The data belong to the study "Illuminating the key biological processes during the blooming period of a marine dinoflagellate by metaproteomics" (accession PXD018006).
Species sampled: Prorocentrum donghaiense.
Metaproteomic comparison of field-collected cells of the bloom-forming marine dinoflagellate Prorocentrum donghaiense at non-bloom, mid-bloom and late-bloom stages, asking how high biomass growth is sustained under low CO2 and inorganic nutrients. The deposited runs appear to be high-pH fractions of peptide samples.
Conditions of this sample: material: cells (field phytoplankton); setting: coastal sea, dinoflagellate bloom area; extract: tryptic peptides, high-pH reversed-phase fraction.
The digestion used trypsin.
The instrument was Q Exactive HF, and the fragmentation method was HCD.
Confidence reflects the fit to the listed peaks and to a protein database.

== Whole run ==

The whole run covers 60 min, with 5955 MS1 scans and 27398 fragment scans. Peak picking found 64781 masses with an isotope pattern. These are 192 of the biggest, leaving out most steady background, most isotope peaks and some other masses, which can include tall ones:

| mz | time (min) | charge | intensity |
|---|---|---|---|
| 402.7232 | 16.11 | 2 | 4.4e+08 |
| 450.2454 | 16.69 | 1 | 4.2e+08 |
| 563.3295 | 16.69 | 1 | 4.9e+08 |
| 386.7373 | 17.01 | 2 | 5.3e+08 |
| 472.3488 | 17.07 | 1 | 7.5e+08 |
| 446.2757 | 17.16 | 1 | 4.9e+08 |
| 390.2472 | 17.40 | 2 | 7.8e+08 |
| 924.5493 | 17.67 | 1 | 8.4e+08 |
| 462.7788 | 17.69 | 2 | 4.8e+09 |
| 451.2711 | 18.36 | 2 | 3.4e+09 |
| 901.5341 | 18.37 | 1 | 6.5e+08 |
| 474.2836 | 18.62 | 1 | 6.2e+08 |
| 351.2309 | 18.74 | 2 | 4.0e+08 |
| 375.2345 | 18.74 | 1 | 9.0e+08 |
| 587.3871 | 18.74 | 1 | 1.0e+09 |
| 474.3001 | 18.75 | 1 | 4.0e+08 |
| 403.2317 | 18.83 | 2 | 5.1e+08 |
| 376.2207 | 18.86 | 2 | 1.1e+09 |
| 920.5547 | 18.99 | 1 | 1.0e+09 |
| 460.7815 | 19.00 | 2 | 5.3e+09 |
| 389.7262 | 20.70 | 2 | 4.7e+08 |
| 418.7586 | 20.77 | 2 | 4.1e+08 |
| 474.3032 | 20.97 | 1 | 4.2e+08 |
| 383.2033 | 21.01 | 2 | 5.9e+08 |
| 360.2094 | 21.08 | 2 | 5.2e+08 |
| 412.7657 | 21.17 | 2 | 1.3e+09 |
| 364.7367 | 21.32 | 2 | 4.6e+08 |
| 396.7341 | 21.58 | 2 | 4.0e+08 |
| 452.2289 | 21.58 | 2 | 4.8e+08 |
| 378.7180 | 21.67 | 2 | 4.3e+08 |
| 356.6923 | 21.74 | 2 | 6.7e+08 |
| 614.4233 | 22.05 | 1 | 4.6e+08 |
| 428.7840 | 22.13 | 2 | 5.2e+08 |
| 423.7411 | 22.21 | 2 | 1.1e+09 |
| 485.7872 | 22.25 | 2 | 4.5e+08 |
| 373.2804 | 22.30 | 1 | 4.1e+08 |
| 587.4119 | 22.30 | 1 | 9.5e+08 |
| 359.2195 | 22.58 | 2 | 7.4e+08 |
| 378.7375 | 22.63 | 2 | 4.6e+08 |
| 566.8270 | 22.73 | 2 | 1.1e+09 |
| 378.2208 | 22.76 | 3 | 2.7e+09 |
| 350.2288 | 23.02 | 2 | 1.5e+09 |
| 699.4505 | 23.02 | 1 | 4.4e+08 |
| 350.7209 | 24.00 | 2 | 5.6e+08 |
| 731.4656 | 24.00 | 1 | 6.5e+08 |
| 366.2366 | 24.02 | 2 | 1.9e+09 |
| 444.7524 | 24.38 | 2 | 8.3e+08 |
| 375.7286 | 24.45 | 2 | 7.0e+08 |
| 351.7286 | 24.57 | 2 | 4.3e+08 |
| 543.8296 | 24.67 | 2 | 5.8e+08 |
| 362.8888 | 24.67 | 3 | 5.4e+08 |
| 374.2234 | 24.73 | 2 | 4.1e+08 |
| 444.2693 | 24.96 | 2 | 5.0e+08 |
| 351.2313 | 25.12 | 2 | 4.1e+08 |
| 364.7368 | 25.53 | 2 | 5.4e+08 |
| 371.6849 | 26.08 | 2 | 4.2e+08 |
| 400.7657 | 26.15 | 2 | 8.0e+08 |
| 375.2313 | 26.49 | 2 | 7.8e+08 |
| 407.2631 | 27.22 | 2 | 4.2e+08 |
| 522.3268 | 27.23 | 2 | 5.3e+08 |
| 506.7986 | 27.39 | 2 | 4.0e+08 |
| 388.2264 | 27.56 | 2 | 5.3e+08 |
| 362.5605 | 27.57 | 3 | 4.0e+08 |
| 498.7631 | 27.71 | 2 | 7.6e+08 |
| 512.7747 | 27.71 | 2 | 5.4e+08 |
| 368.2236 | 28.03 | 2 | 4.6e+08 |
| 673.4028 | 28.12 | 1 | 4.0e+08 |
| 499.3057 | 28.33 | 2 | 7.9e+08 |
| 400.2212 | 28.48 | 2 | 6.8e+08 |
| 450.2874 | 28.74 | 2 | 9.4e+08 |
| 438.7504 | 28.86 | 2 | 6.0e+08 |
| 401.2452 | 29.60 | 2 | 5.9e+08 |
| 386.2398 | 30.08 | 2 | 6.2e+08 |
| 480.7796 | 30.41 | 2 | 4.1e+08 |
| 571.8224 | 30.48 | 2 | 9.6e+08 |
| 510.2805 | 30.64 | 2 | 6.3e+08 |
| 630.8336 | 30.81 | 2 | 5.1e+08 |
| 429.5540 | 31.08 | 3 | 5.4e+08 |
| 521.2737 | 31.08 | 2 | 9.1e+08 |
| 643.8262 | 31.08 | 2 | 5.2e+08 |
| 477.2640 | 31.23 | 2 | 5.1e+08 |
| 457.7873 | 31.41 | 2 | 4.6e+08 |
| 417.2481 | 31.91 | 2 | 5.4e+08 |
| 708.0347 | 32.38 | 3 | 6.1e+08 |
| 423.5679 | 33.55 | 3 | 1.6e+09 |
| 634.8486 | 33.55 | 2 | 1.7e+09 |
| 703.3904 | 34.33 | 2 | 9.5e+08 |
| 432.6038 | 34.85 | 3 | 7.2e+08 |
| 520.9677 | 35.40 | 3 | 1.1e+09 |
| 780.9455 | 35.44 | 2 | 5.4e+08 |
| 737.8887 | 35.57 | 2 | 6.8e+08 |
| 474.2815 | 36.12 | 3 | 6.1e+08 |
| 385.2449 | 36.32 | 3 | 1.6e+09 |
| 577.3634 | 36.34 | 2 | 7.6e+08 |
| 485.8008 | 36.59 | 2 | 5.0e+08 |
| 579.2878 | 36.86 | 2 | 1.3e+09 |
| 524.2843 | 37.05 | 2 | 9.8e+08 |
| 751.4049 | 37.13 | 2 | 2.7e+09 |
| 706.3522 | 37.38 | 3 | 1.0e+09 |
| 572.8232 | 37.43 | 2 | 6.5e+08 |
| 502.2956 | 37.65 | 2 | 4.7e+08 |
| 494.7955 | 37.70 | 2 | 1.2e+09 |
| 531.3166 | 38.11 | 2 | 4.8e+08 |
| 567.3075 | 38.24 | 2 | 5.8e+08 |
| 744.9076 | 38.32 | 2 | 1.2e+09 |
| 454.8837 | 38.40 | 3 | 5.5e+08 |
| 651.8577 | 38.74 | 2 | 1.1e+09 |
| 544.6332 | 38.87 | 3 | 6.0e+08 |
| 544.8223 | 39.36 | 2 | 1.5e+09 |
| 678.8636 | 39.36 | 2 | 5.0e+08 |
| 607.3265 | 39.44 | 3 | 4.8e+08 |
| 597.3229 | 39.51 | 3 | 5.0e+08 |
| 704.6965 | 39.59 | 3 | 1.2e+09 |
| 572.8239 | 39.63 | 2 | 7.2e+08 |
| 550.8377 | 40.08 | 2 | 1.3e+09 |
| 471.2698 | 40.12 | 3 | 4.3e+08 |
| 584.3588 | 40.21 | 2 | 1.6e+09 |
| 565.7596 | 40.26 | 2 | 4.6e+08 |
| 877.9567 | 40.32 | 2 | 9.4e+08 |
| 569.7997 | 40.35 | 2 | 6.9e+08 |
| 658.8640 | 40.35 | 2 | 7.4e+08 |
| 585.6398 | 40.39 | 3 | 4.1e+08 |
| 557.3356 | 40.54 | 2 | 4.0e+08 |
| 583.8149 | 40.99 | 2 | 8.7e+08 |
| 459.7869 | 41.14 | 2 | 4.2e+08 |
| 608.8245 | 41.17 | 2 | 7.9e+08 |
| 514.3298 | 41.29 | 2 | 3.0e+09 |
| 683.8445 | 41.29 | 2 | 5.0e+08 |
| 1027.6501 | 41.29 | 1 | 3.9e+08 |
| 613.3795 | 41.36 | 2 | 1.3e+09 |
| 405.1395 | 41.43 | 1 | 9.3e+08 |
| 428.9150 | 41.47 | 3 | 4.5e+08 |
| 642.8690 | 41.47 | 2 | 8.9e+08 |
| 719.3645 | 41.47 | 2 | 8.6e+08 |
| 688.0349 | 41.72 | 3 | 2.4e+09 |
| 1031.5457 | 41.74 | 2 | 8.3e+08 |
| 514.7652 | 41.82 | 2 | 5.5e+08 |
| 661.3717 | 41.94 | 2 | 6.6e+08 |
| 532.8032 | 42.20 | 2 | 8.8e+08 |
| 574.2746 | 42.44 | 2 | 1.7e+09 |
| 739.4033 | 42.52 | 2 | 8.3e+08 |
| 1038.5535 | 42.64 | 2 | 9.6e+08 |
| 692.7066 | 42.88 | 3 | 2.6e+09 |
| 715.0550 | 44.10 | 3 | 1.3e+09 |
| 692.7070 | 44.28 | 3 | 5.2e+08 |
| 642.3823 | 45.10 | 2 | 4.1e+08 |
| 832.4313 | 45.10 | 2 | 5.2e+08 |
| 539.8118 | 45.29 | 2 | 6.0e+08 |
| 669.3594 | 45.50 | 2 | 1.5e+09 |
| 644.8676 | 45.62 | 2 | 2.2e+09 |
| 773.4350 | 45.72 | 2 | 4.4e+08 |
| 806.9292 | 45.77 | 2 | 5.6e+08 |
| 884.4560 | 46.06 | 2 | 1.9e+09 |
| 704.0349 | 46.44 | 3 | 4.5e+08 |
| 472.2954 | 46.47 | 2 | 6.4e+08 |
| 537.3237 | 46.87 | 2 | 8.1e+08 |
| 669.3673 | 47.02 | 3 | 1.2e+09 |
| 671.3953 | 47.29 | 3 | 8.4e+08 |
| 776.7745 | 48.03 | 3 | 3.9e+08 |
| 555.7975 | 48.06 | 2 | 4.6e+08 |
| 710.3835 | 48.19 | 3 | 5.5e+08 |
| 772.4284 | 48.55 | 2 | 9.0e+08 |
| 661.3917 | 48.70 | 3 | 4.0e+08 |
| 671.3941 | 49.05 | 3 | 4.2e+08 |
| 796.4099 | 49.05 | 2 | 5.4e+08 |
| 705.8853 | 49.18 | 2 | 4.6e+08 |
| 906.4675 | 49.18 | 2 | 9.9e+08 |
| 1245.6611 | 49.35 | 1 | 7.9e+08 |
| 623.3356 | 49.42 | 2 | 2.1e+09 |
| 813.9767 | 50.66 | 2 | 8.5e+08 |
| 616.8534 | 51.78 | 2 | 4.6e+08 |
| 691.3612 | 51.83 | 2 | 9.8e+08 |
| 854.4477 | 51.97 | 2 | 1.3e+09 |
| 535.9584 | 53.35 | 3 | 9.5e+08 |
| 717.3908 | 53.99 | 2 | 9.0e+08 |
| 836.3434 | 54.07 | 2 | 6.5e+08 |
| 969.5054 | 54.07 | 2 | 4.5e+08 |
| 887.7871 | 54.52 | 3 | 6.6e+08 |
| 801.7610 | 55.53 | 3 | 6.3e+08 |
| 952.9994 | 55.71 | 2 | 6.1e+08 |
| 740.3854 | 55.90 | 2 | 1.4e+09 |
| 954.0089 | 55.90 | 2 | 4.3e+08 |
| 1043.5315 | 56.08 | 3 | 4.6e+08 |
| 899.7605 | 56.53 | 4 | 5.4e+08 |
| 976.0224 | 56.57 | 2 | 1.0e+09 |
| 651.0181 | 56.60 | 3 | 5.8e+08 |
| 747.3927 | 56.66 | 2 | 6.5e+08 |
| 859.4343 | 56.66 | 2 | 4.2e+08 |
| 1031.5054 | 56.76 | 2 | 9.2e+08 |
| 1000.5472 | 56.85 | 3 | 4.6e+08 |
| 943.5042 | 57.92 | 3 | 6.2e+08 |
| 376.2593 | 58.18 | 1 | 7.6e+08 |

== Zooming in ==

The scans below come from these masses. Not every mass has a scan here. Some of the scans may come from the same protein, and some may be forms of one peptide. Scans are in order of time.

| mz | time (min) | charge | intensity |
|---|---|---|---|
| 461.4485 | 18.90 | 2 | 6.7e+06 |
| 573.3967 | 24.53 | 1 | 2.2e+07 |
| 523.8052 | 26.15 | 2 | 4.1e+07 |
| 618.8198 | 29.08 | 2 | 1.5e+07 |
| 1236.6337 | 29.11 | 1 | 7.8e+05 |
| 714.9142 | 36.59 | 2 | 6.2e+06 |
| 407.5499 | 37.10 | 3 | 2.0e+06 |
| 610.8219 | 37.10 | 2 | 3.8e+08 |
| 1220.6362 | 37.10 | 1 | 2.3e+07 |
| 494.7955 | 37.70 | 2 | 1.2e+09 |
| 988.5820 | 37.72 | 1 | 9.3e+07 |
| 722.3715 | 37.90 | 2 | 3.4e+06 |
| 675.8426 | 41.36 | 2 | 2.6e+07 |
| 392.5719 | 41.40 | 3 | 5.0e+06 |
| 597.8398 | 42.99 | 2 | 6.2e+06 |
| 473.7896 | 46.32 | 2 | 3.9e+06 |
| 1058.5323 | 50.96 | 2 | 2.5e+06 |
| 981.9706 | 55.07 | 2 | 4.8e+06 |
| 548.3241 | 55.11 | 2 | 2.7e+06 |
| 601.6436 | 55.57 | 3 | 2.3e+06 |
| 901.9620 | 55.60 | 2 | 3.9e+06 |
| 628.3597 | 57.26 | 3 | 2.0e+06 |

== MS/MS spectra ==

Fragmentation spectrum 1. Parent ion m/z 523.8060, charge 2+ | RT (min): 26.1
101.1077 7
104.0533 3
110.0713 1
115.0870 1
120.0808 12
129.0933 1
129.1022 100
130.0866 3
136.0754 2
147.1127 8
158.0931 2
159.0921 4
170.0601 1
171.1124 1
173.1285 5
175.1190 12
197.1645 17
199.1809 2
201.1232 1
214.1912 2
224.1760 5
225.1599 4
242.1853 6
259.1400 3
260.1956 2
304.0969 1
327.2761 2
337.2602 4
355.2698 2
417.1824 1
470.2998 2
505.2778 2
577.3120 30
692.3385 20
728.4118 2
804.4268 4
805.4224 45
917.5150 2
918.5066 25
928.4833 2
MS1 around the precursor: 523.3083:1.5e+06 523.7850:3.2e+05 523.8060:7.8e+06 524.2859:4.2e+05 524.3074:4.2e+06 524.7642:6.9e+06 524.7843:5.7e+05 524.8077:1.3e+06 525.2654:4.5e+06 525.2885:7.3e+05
Leading candidate: KLIDGMITR
Match confidence: 0.99
Peak identities:
101.1077 7 [a1]
104.0533 3 [Imm-M]
110.0713 1 [?]
115.0870 1 [?]
120.0808 12 [?]
129.0933 1 [?]
129.1022 100 [?]
130.0866 3 [?]
136.0754 2 [?]
147.1127 8 [?]
158.0931 2 [y1-NH3]
159.0921 4 [?]
170.0601 1 [?]
171.1124 1 [?]
173.1285 5 [?]
175.1190 12 [y1]
197.1645 17 [?]
199.1809 2 [?]
201.1232 1 [?]
214.1912 2 [a2]
224.1760 5 [b2-H2O]
225.1599 4 [b2-NH3]
242.1853 6 [b2]
259.1400 3 [y2-NH3]
260.1956 2 [?]
304.0969 1 [DGM internal]
327.2761 2 [a3]
337.2602 4 [b3-H2O]
355.2698 2 [b3]
417.1824 1 [IDGM internal]
470.2998 2 [b4]
505.2778 2 [?]
577.3120 30 [y5]
692.3385 20 [y6]
728.4118 2 [?]
804.4268 4 [?]
805.4224 45 [y7]
917.5150 2 [?]
918.5066 25 [y8]
928.4833 2 [?]

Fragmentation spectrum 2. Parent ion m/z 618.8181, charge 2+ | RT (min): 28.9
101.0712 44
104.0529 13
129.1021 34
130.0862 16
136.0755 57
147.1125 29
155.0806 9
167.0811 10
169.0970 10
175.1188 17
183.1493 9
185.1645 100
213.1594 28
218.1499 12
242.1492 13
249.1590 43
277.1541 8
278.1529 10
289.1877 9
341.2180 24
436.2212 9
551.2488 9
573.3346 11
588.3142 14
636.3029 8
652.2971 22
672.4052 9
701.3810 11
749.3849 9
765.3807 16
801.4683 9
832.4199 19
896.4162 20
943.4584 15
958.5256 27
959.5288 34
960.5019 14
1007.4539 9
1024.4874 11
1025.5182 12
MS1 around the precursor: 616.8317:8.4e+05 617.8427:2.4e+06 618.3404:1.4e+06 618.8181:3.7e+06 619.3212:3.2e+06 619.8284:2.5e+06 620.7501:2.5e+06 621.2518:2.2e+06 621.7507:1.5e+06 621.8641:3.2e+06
Leading candidate: VIQMLTDM[+15.9949]AAK
Match confidence: 0.99
Peak identities:
101.0712 44 [Imm-Q]
104.0529 13 [Imm-M]
129.1021 34 [y1-H2O]
130.0862 16 [y1-NH3]
136.0755 57 [?]
147.1125 29 [y1]
155.0806 9 [?]
167.0811 10 [?]
169.0970 10 [?]
175.1188 17 [?]
183.1493 9 [?]
185.1645 100 [a2]
213.1594 28 [b2]
218.1499 12 [y2]
242.1492 13 [IQ internal]
249.1590 43 [?]
277.1541 8 [?]
278.1529 10 [?]
289.1877 9 [y3]
341.2180 24 [b3]
436.2212 9 [y4]
551.2488 9 [y5]
573.3346 11 [?]
588.3142 14 [?]
636.3029 8 [?]
652.2971 22 [y6]
672.4052 9 [?]
701.3810 11 [y7-CH4SO]
749.3849 9 [?]
765.3807 16 [y7]
801.4683 9 [?]
832.4199 19 [y8-CH4SO]
896.4162 20 [y8]
943.4584 15 [?]
958.5256 27 [?]
959.5288 34 [?]
960.5019 14 [?]
1007.4539 9 [y9-NH3]
1024.4874 11 [y9]
1025.5182 12 [?]

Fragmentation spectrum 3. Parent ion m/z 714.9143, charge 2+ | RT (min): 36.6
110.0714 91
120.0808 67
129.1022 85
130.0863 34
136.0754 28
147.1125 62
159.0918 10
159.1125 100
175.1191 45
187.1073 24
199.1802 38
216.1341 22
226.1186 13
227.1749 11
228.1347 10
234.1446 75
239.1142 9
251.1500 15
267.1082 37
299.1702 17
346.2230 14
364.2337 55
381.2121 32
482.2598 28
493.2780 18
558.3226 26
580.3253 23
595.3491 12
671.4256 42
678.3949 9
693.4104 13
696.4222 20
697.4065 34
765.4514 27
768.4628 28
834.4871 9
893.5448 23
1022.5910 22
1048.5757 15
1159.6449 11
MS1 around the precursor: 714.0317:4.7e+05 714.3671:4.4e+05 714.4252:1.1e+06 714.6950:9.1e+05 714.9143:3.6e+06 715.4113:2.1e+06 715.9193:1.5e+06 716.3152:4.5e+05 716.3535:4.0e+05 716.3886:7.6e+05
Leading candidate: [+43.0058]-LLHEKGLLTFSK
Match confidence: 0.75
Lower-ranked matches: LLHEK[+43.0058]GLLTFSK (0.05)
Peak identities (best match):
110.0714 91 [Imm-H]
120.0808 67 [Imm-F]
129.1022 85 [a1]
130.0863 34 [y1-NH3]
136.0754 28 [?]
147.1125 62 [y1]
159.0918 10 [?]
159.1125 100 [?]
175.1191 45 [?]
187.1073 24 [?]
199.1802 38 [LL-CO internal]
216.1341 22 [y2-H2O]
226.1186 13 [?]
227.1749 11 [LL internal]
228.1347 10 [?]
234.1446 75 [y2]
239.1142 9 [HE-CO internal]
251.1500 15 [LH internal]
267.1082 37 [HE internal]
299.1702 17 [?]
346.2230 14 [?]
364.2337 55 [?]
381.2121 32 [y3]
482.2598 28 [y4]
493.2780 18 [?]
558.3226 26 [?]
580.3253 23 [y10++]
595.3491 12 [y5]
671.4256 42 [?]
678.3949 9 [?]
693.4104 13 [?]
696.4222 20 [?]
697.4065 34 [?]
765.4514 27 [y7]
768.4628 28 [?]
834.4871 9 [b7]
893.5448 23 [y8]
1022.5910 22 [y9]
1048.5757 15 [?]
1159.6449 11 [y10]

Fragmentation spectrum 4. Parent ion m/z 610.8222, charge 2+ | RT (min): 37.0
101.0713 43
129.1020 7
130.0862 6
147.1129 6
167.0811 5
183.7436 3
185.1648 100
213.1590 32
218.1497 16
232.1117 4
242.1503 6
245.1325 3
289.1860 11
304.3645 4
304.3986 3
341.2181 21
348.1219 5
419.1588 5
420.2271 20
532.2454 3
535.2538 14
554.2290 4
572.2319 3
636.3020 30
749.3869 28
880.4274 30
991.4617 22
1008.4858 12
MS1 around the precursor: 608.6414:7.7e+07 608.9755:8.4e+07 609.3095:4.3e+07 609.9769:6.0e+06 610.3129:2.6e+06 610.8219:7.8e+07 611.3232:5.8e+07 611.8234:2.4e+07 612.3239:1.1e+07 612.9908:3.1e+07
Relative to scan 2, the neutral mass is about 15.99 Da lighter. The peaks in common include scan 2's b2, b3, y1, y2 and y3. Moved by the same mass: that scan's y4 to 420.2271, y5 to 535.2538, y6 to 636.3020, y7 to 749.3869, y8 to 880.4274.
Leading candidate: VIQMLTDMAAK
Match confidence: 0.99
Peak identities:
101.0713 43 [Imm-Q]
129.1020 7 [y1-H2O]
130.0862 6 [y1-NH3]
147.1129 6 [y1]
167.0811 5 [?]
183.7436 3 [?]
185.1648 100 [a2]
213.1590 32 [b2]
218.1497 16 [y2]
232.1117 4 [?]
242.1503 6 [IQ internal]
245.1325 3 [ML internal]
289.1860 11 [y3]
304.3645 4 [?]
304.3986 3 [?]
341.2181 21 [b3]
348.1219 5 [TDM internal]
419.1588 5 [TDMA internal]
420.2271 20 [y4]
532.2454 3 [?]
535.2538 14 [y5]
554.2290 4 [?]
572.2319 3 [?]
636.3020 30 [y6]
749.3869 28 [y7]
880.4274 30 [y8]
991.4617 22 [y9-NH3]
1008.4858 12 [y9]

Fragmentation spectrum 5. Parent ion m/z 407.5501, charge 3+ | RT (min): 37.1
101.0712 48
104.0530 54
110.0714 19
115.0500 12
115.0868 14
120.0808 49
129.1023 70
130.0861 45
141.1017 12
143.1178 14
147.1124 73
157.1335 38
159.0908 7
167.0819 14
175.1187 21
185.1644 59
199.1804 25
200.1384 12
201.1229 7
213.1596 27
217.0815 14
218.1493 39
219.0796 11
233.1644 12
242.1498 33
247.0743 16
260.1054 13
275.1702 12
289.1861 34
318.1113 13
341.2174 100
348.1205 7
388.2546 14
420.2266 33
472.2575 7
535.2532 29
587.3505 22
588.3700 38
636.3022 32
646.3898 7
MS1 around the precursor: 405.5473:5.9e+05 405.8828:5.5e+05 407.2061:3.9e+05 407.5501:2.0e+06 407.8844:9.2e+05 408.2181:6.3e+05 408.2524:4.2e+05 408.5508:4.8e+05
The same neutral mass as scan 4, at another charge and at about the same time. Recurring here: scan 4's b2, b3, y1, y2, y3, y4, y5 and y6.
Leading candidate: VIQMLTDMAAK
Match confidence: 0.99
Peak identities:
101.0712 48 [Imm-Q]
104.0530 54 [Imm-M]
110.0714 19 [?]
115.0500 12 [?]
115.0868 14 [?]
120.0808 49 [?]
129.1023 70 [y1-H2O]
130.0861 45 [y1-NH3]
141.1017 12 [?]
143.1178 14 [?]
147.1124 73 [y1]
157.1335 38 [?]
159.0908 7 [?]
167.0819 14 [?]
175.1187 21 [?]
185.1644 59 [a2]
199.1804 25 [?]
200.1384 12 [y2-H2O]
201.1229 7 [y2-NH3]
213.1596 27 [b2]
217.0815 14 [TD internal]
218.1493 39 [y2]
219.0796 11 [DM-CO internal]
233.1644 12 [?]
242.1498 33 [IQ internal]
247.0743 16 [DM internal]
260.1054 13 [QM internal]
275.1702 12 [?]
289.1861 34 [y3]
318.1113 13 [DMA internal]
341.2174 100 [b3]
348.1205 7 [TDM internal]
388.2546 14 [?]
420.2266 33 [y4]
472.2575 7 [b4]
535.2532 29 [y5]
587.3505 22 [?]
588.3700 38 [?]
636.3022 32 [y6]
646.3898 7 [?]

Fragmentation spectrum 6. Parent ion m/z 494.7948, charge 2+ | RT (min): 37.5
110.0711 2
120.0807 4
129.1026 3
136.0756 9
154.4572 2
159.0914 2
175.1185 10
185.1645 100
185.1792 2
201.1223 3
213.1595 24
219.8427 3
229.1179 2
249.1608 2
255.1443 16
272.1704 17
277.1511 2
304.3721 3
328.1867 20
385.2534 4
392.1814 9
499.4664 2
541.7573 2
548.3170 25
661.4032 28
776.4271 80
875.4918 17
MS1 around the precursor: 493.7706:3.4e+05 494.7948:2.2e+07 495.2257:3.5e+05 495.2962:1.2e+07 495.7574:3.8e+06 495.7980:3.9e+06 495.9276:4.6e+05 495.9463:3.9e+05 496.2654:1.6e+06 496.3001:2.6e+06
Leading candidate: IVDLYIPR
Match confidence: 0.99
Peak identities:
110.0711 2 [?]
120.0807 4 [?]
129.1026 3 [?]
136.0756 9 [Imm-Y]
154.4572 2 [?]
159.0914 2 [?]
175.1185 10 [y1]
185.1645 100 [a2]
185.1792 2 [?]
201.1223 3 [DL-CO internal]
213.1595 24 [b2]
219.8427 3 [?]
229.1179 2 [DL internal]
249.1608 2 [LY-CO internal]
255.1443 16 [y2-NH3]
272.1704 17 [y2]
277.1511 2 [LY internal]
304.3721 3 [?]
328.1867 20 [b3]
385.2534 4 [y3]
392.1814 9 [DLY internal]
499.4664 2 [?]
541.7573 2 [?]
548.3170 25 [y4]
661.4032 28 [y5]
776.4271 80 [y6]
875.4918 17 [y7]

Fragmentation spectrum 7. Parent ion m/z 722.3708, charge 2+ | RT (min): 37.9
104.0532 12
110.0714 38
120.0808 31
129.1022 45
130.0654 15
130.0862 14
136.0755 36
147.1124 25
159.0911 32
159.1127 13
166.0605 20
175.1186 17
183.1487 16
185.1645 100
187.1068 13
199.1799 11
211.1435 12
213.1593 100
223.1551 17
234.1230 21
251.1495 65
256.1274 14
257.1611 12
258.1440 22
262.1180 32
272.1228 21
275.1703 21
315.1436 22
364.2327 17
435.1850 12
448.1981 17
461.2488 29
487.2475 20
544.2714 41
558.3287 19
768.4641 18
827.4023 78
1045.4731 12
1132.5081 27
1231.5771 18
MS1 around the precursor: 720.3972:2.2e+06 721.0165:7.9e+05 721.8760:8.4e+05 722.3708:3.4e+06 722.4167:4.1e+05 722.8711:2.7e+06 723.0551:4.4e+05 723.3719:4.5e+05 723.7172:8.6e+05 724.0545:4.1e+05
Leading candidate: VLVSSMPWGPNEK
Match confidence: 0.99
Peak identities:
104.0532 12 [Imm-M]
110.0714 38 [?]
120.0808 31 [?]
129.1022 45 [y1-H2O]
130.0654 15 [?]
130.0862 14 [y1-NH3]
136.0755 36 [?]
147.1124 25 [y1]
159.0911 32 [Imm-W]
159.1127 13 [VS-CO internal]
166.0605 20 [?]
175.1186 17 [?]
183.1487 16 [?]
185.1645 100 [a2]
187.1068 13 [VS internal]
199.1799 11 [?]
211.1435 12 [?]
213.1593 100 [b2]
223.1551 17 [?]
234.1230 21 [?]
251.1495 65 [?]
256.1274 14 [?]
257.1611 12 [?]
258.1440 22 [y2-H2O]
262.1180 32 [?]
272.1228 21 [?]
275.1703 21 [?]
315.1436 22 [?]
364.2327 17 [?]
435.1850 12 [?]
448.1981 17 [?]
461.2488 29 [?]
487.2475 20 [y4]
544.2714 41 [y5]
558.3287 19 [?]
768.4641 18 [?]
827.4023 78 [y7]
1045.4731 12 [y9]
1132.5081 27 [y10]
1231.5771 18 [y11]

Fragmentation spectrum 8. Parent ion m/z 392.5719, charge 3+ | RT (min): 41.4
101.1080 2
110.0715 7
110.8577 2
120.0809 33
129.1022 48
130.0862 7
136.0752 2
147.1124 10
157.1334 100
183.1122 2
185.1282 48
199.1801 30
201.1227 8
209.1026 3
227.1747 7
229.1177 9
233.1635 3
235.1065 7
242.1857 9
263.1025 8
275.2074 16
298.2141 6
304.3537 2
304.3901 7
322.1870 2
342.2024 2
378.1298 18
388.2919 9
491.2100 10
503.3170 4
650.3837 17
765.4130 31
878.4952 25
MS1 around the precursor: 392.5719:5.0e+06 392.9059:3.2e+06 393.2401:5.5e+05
Leading candidate: IALLDFDLKK
Match confidence: 0.99
Peak identities:
101.1080 2 [Imm-K]
110.0715 7 [?]
110.8577 2 [?]
120.0809 33 [Imm-F]
129.1022 48 [y1-H2O]
130.0862 7 [y1-NH3]
136.0752 2 [?]
147.1124 10 [y1]
157.1334 100 [a2]
183.1122 2 [?]
185.1282 48 [b2]
199.1801 30 [LL-CO internal]
201.1227 8 [LD-CO internal]
209.1026 3 [?]
227.1747 7 [LL internal]
229.1177 9 [LD internal]
233.1635 3 [?]
235.1065 7 [DF-CO internal]
242.1857 9 [LK internal]
263.1025 8 [DF internal]
275.2074 16 [y2]
298.2141 6 [b3]
304.3537 2 [?]
304.3901 7 [?]
322.1870 2 [?]
342.2024 2 [LLD internal]
378.1298 18 [DFD internal]
388.2919 9 [y3]
491.2100 10 [LDFD internal]
503.3170 4 [y4]
650.3837 17 [y5]
765.4130 31 [y6]
878.4952 25 [y7]

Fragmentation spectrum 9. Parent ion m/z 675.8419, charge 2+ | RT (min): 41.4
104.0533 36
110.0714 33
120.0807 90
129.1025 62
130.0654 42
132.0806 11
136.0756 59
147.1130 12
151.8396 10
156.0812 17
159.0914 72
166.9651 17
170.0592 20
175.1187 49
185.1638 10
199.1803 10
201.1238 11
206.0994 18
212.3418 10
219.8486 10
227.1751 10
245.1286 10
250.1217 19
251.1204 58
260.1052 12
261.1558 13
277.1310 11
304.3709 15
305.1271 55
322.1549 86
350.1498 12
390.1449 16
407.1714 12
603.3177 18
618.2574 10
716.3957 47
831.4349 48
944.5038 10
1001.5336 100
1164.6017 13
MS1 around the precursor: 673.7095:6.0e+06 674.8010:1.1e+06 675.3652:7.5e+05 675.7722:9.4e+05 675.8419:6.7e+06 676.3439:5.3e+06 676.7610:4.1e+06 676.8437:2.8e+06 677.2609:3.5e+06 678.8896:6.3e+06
Leading candidate: WYGLDLTNGGVR
Match confidence: 0.98
Peak identities:
104.0533 36 [?]
110.0714 33 [?]
120.0807 90 [?]
129.1025 62 [?]
130.0654 42 [?]
132.0806 11 [?]
136.0756 59 [Imm-Y]
147.1130 12 [?]
151.8396 10 [?]
156.0812 17 [?]
159.0914 72 [Imm-W]
166.9651 17 [?]
170.0592 20 [?]
175.1187 49 [y1]
185.1638 10 [?]
199.1803 10 [?]
201.1238 11 [?]
206.0994 18 [?]
212.3418 10 [?]
219.8486 10 [?]
227.1751 10 [?]
245.1286 10 [?]
250.1217 19 [?]
251.1204 58 [?]
260.1052 12 [?]
261.1558 13 [?]
277.1310 11 [?]
304.3709 15 [?]
305.1271 55 [?]
322.1549 86 [a2]
350.1498 12 [b2]
390.1449 16 [?]
407.1714 12 [b3]
603.3177 18 [y6]
618.2574 10 [?]
716.3957 47 [y7]
831.4349 48 [y8]
944.5038 10 [y9]
1001.5336 100 [y10]
1164.6017 13 [y11]

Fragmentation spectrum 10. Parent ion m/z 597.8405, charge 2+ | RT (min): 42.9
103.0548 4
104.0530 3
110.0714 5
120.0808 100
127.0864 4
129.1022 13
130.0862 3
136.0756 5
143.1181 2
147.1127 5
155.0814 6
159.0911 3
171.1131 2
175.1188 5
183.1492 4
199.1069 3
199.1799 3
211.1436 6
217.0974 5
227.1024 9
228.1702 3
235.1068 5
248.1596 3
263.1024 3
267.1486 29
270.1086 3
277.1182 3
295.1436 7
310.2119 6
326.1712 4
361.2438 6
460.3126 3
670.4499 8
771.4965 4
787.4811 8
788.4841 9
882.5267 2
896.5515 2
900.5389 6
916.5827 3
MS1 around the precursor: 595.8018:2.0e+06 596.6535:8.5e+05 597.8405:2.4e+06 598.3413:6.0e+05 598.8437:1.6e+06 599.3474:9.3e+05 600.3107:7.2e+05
Leading candidate: FFETPLVLTK
Match confidence: 0.99
Peak identities:
103.0548 4 [?]
104.0530 3 [?]
110.0714 5 [?]
120.0808 100 [Imm-F]
127.0864 4 [?]
129.1022 13 [y1-H2O]
130.0862 3 [y1-NH3]
136.0756 5 [?]
143.1181 2 [?]
147.1127 5 [y1]
155.0814 6 [?]
159.0911 3 [?]
171.1131 2 [TP-CO internal]
175.1188 5 [?]
183.1492 4 [PL-CO internal]
199.1069 3 [TP internal]
199.1799 3 [?]
211.1436 6 [PL internal]
217.0974 5 [?]
227.1024 9 [?]
228.1702 3 [?]
235.1068 5 [?]
248.1596 3 [y2]
263.1024 3 [?]
267.1486 29 [a2]
270.1086 3 [?]
277.1182 3 [FE internal]
295.1436 7 [b2]
310.2119 6 [PLV internal]
326.1712 4 [?]
361.2438 6 [y3]
460.3126 3 [y4]
670.4499 8 [y6]
771.4965 4 [y7]
787.4811 8 [?]
788.4841 9 [?]
882.5267 2 [y8-H2O]
896.5515 2 [?]
900.5389 6 [y8]
916.5827 3 [?]

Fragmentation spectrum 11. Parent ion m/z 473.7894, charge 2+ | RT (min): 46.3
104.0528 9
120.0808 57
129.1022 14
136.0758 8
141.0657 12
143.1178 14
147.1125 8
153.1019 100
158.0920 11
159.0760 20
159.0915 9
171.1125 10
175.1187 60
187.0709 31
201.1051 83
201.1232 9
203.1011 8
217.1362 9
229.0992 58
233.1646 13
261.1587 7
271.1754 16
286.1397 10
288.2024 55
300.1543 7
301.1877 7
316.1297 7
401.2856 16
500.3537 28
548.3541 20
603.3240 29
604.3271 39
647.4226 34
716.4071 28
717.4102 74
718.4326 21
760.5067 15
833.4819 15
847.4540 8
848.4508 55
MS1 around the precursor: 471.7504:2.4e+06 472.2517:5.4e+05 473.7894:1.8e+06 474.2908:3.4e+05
Leading candidate: GELFVLLR
Match confidence: 0.95
Peak identities:
104.0528 9 [?]
120.0808 57 [Imm-F]
129.1022 14 [?]
136.0758 8 [?]
141.0657 12 [?]
143.1178 14 [?]
147.1125 8 [?]
153.1019 100 [?]
158.0920 11 [y1-NH3]
159.0760 20 [a2]
159.0915 9 [?]
171.1125 10 [?]
175.1187 60 [y1]
187.0709 31 [b2]
201.1051 83 [?]
201.1232 9 [?]
203.1011 8 [?]
217.1362 9 [?]
229.0992 58 [?]
233.1646 13 [?]
261.1587 7 [?]
271.1754 16 [y2-NH3]
286.1397 10 [?]
288.2024 55 [y2]
300.1543 7 [b3]
301.1877 7 [?]
316.1297 7 [?]
401.2856 16 [y3]
500.3537 28 [y4]
548.3541 20 [?]
603.3240 29 [?]
604.3271 39 [?]
647.4226 34 [y5]
716.4071 28 [?]
717.4102 74 [?]
718.4326 21 [?]
760.5067 15 [y6]
833.4819 15 [?]
847.4540 8 [?]
848.4508 55 [?]

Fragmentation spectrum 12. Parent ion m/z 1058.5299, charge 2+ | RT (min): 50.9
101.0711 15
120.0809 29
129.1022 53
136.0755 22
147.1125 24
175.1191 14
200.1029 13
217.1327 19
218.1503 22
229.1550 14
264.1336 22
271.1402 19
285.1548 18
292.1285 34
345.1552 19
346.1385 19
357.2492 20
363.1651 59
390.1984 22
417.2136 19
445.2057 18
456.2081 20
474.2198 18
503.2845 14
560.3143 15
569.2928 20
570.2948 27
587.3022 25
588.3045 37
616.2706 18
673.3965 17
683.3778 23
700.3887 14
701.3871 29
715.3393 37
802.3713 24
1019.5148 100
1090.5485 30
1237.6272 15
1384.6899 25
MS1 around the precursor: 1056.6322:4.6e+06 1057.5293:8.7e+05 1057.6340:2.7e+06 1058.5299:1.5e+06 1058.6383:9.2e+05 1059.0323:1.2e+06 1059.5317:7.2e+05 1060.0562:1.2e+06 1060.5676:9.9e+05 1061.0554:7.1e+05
Leading candidate: QYAVGNVFFAPGTNFIGDAK
Match confidence: 0.99
Peak identities:
101.0711 15 [a1]
120.0809 29 [Imm-F]
129.1022 53 [y1-H2O]
136.0755 22 [Imm-Y]
147.1125 24 [y1]
175.1191 14 [?]
200.1029 13 [?]
217.1327 19 [?]
218.1503 22 [y2]
229.1550 14 [?]
264.1336 22 [a2]
271.1402 19 [VGN internal]
285.1548 18 [?]
292.1285 34 [b2]
345.1552 19 [b3-H2O]
346.1385 19 [b3-NH3]
357.2492 20 [?]
363.1651 59 [b3]
390.1984 22 [y4]
417.2136 19 [?]
445.2057 18 [b4-NH3]
456.2081 20 [?]
474.2198 18 [?]
503.2845 14 [y5]
560.3143 15 [?]
569.2928 20 [?]
570.2948 27 [?]
587.3022 25 [?]
588.3045 37 [?]
616.2706 18 [b6-NH3]
673.3965 17 [?]
683.3778 23 [?]
700.3887 14 [?]
701.3871 29 [?]
715.3393 37 [b7-NH3]
802.3713 24 [?]
1019.5148 100 [y10]
1090.5485 30 [y11]
1237.6272 15 [y12]
1384.6899 25 [y13]

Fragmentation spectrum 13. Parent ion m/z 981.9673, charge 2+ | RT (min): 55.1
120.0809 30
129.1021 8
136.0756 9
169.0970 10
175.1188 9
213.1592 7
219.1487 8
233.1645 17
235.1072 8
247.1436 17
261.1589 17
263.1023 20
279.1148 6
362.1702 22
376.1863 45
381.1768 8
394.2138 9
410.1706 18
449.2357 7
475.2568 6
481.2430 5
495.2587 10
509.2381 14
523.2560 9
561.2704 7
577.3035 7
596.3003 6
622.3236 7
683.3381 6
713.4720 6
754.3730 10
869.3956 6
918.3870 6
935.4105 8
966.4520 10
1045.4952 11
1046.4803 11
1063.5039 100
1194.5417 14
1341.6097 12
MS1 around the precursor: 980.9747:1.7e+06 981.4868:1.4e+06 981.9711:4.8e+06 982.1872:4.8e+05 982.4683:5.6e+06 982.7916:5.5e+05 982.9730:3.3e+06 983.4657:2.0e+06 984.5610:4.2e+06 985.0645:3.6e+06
Leading candidate: no peptide assigned

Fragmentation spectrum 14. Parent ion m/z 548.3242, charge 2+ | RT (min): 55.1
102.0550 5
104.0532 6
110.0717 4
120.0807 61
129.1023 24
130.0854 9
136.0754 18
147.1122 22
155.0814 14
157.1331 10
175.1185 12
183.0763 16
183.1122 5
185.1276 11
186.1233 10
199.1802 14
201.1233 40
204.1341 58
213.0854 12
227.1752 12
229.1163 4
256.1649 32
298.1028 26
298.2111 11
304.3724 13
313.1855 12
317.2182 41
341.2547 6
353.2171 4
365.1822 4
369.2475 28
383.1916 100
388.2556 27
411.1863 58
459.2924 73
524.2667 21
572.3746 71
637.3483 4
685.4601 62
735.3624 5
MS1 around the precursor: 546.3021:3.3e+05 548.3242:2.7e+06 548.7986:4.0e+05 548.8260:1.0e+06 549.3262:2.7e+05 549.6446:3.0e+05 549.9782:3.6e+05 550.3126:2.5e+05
Leading candidate: [-17.0265]-QADILIAALGK
Match confidence: 0.99
Peak identities:
102.0550 5 [?]
104.0532 6 [?]
110.0717 4 [?]
120.0807 61 [?]
129.1023 24 [y1-H2O]
130.0854 9 [y1-NH3]
136.0754 18 [?]
147.1122 22 [y1]
155.0814 14 [a2]
157.1331 10 [IA-CO internal]
175.1185 12 [?]
183.0763 16 [b2]
183.1122 5 [?]
185.1276 11 [IA internal]
186.1233 10 [y2-H2O]
199.1802 14 [IL-CO internal]
201.1233 40 [DI-CO internal]
204.1341 58 [y2]
213.0854 12 [?]
227.1752 12 [IL internal]
229.1163 4 [DI internal]
256.1649 32 [IAA internal]
298.1028 26 [b3]
298.2111 11 [LIA internal]
304.3724 13 [?]
313.1855 12 [AALG internal]
317.2182 41 [y3]
341.2547 6 [?]
353.2171 4 [?]
365.1822 4 [?]
369.2475 28 [LIAA internal]
383.1916 100 [a4]
388.2556 27 [y4]
411.1863 58 [b4]
459.2924 73 [y5]
524.2667 21 [b5]
572.3746 71 [y6]
637.3483 4 [b6]
685.4601 62 [y7]
735.3624 5 [?]

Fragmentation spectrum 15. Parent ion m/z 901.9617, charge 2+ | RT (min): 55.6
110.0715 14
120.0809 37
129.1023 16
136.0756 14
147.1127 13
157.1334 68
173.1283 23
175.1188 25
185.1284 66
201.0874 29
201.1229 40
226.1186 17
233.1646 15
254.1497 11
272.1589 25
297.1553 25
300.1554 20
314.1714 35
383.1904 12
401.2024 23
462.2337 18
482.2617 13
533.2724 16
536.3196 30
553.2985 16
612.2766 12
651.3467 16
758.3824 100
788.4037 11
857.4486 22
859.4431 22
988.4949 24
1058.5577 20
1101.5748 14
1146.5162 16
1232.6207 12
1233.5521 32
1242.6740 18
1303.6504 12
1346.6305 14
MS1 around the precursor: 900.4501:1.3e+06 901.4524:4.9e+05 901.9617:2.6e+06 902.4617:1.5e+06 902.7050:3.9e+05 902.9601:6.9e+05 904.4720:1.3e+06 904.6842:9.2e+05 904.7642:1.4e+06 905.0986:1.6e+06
Leading candidate: SLAEVAMLMVPQAWEK
Match confidence: 0.99
Peak identities:
110.0715 14 [?]
120.0809 37 [?]
129.1023 16 [y1-H2O]
136.0756 14 [?]
147.1127 13 [y1]
157.1334 68 [LA-CO internal]
173.1283 23 [a2]
175.1188 25 [?]
185.1284 66 [LA internal]
201.0874 29 [AE internal]
201.1229 40 [b2]
226.1186 17 [PQ internal]
233.1646 15 [?]
254.1497 11 [b3-H2O]
272.1589 25 [b3]
297.1553 25 [PQA internal]
300.1554 20 [AEV internal]
314.1714 35 [LAE internal]
383.1904 12 [b4-H2O]
401.2024 23 [b4]
462.2337 18 [y3]
482.2617 13 [b5-H2O]
533.2724 16 [y4]
536.3196 30 [?]
553.2985 16 [b6-H2O]
612.2766 12 [PQAWE internal]
651.3467 16 [?]
758.3824 100 [y6]
788.4037 11 [?]
857.4486 22 [y7]
859.4431 22 [?]
988.4949 24 [y8]
1058.5577 20 [?]
1101.5748 14 [y9]
1146.5162 16 [?]
1232.6207 12 [y10]
1233.5521 32 [?]
1242.6740 18 [?]
1303.6504 12 [y11]
1346.6305 14 [?]

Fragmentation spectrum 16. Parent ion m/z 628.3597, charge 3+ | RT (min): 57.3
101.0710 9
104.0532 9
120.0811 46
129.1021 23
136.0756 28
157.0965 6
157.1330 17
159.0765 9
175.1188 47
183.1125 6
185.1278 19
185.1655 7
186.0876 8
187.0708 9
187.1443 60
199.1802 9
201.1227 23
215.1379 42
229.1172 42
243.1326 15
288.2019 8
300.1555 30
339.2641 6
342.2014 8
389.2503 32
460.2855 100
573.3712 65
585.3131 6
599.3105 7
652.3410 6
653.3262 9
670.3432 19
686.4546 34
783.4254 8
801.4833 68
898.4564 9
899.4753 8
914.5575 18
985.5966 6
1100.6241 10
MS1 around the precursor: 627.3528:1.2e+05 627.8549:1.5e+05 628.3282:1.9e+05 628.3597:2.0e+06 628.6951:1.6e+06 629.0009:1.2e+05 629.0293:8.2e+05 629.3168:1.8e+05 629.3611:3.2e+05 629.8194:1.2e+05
Leading candidate: unassigned

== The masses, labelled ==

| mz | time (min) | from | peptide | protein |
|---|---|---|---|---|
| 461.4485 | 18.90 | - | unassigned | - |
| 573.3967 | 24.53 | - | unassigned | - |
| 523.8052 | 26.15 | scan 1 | KLIDGMITR | Uncharacterized protein (A0ABN9T960) |
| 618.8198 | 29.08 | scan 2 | VIQMLTDM[+15.9949]AAK | Uncharacterized protein (A0ABN9T960) |
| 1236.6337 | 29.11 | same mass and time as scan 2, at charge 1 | VIQMLTDM[+15.9949]AAK | Uncharacterized protein (A0ABN9T960) |
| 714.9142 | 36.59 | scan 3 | [+43.0058]-LLHEKGLLTFSK (site uncertain) | 40S ribosomal protein S21 (A0ABN9Q2L2) |
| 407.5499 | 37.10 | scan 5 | VIQMLTDMAAK | Uncharacterized protein (A0ABN9T960) |
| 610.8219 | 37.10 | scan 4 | VIQMLTDMAAK | Uncharacterized protein (A0ABN9T960) |
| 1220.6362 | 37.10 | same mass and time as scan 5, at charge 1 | VIQMLTDMAAK | Uncharacterized protein (A0ABN9T960) |
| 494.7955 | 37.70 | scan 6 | IVDLYIPR | 40S ribosomal protein S21 (A0ABN9Q2L2) |
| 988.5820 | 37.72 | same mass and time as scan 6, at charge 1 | IVDLYIPR | 40S ribosomal protein S21 (A0ABN9Q2L2) |
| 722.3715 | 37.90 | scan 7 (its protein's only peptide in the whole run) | VLVSSMPWGPNEK | Uncharacterized protein (A0ABN9PKD5) (rests on one peptide) |
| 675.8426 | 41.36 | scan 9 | WYGLDLTNGGVR | T-complex protein 1 subunit alpha (A0ABN9V0R7) |
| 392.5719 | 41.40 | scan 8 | IALLDFDLKK | T-complex protein 1 subunit alpha (A0ABN9V0R7) |
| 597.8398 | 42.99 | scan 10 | FFETPLVLTK | Glutamine amidotransferase type-2 domain-containing protein (A0ABN9SHM4) |
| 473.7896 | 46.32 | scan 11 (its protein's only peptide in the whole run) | GELFVLLR | glutathione gamma-glutamylcysteinyltransferase (A0ABN9PQU4) (rests on one peptide) |
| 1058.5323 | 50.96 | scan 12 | QYAVGNVFFAPGTNFIGDAK | a variant or close relative of Glutamine amidotransferase type-2 domain-containing protein (A0ABN9SHM4) |
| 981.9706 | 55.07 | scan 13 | unassigned | - |
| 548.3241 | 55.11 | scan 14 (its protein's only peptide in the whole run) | [-17.0265]-QADILIAALGK | Methenyltetrahydrofolate cyclohydrolase (A0ABN9V3E1) (rests on one peptide) |
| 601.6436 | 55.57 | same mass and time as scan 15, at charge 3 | SLAEVAMLMVPQAWEK | Glutamine amidotransferase type-2 domain-containing protein (A0ABN9SHM4) |
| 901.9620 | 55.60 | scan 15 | SLAEVAMLMVPQAWEK | Glutamine amidotransferase type-2 domain-containing protein (A0ABN9SHM4) |
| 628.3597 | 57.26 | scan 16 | unassigned | - |

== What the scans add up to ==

- Scans 1, 2, 4 and 5: 2 peptides of Uncharacterized protein (PCOR1329_LOCUS36823, A0ABN9T960, Prorocentrum cordatum). These scans cover residues 76-86 and 452-460 of its 762 residues.
- Scans 3 and 6: 2 peptides of 40S ribosomal protein S21 (PCOR1329_LOCUS7195, A0ABN9Q2L2, Prorocentrum cordatum). These scans cover residues 8-15 and 157-168 of its 168 residues.
- Scans 8 and 9: 2 peptides of T-complex protein 1 subunit alpha (PCOR1329_LOCUS52851, A0ABN9V0R7, Prorocentrum cordatum). These scans cover residues 237-246 and 491-502 of its 547 residues.
- Scans 10, 12 and 15: 3 peptides of Glutamine amidotransferase type-2 domain-containing protein (PCOR1329_LOCUS29592, A0ABN9SHM4, Prorocentrum cordatum) or of its close relatives.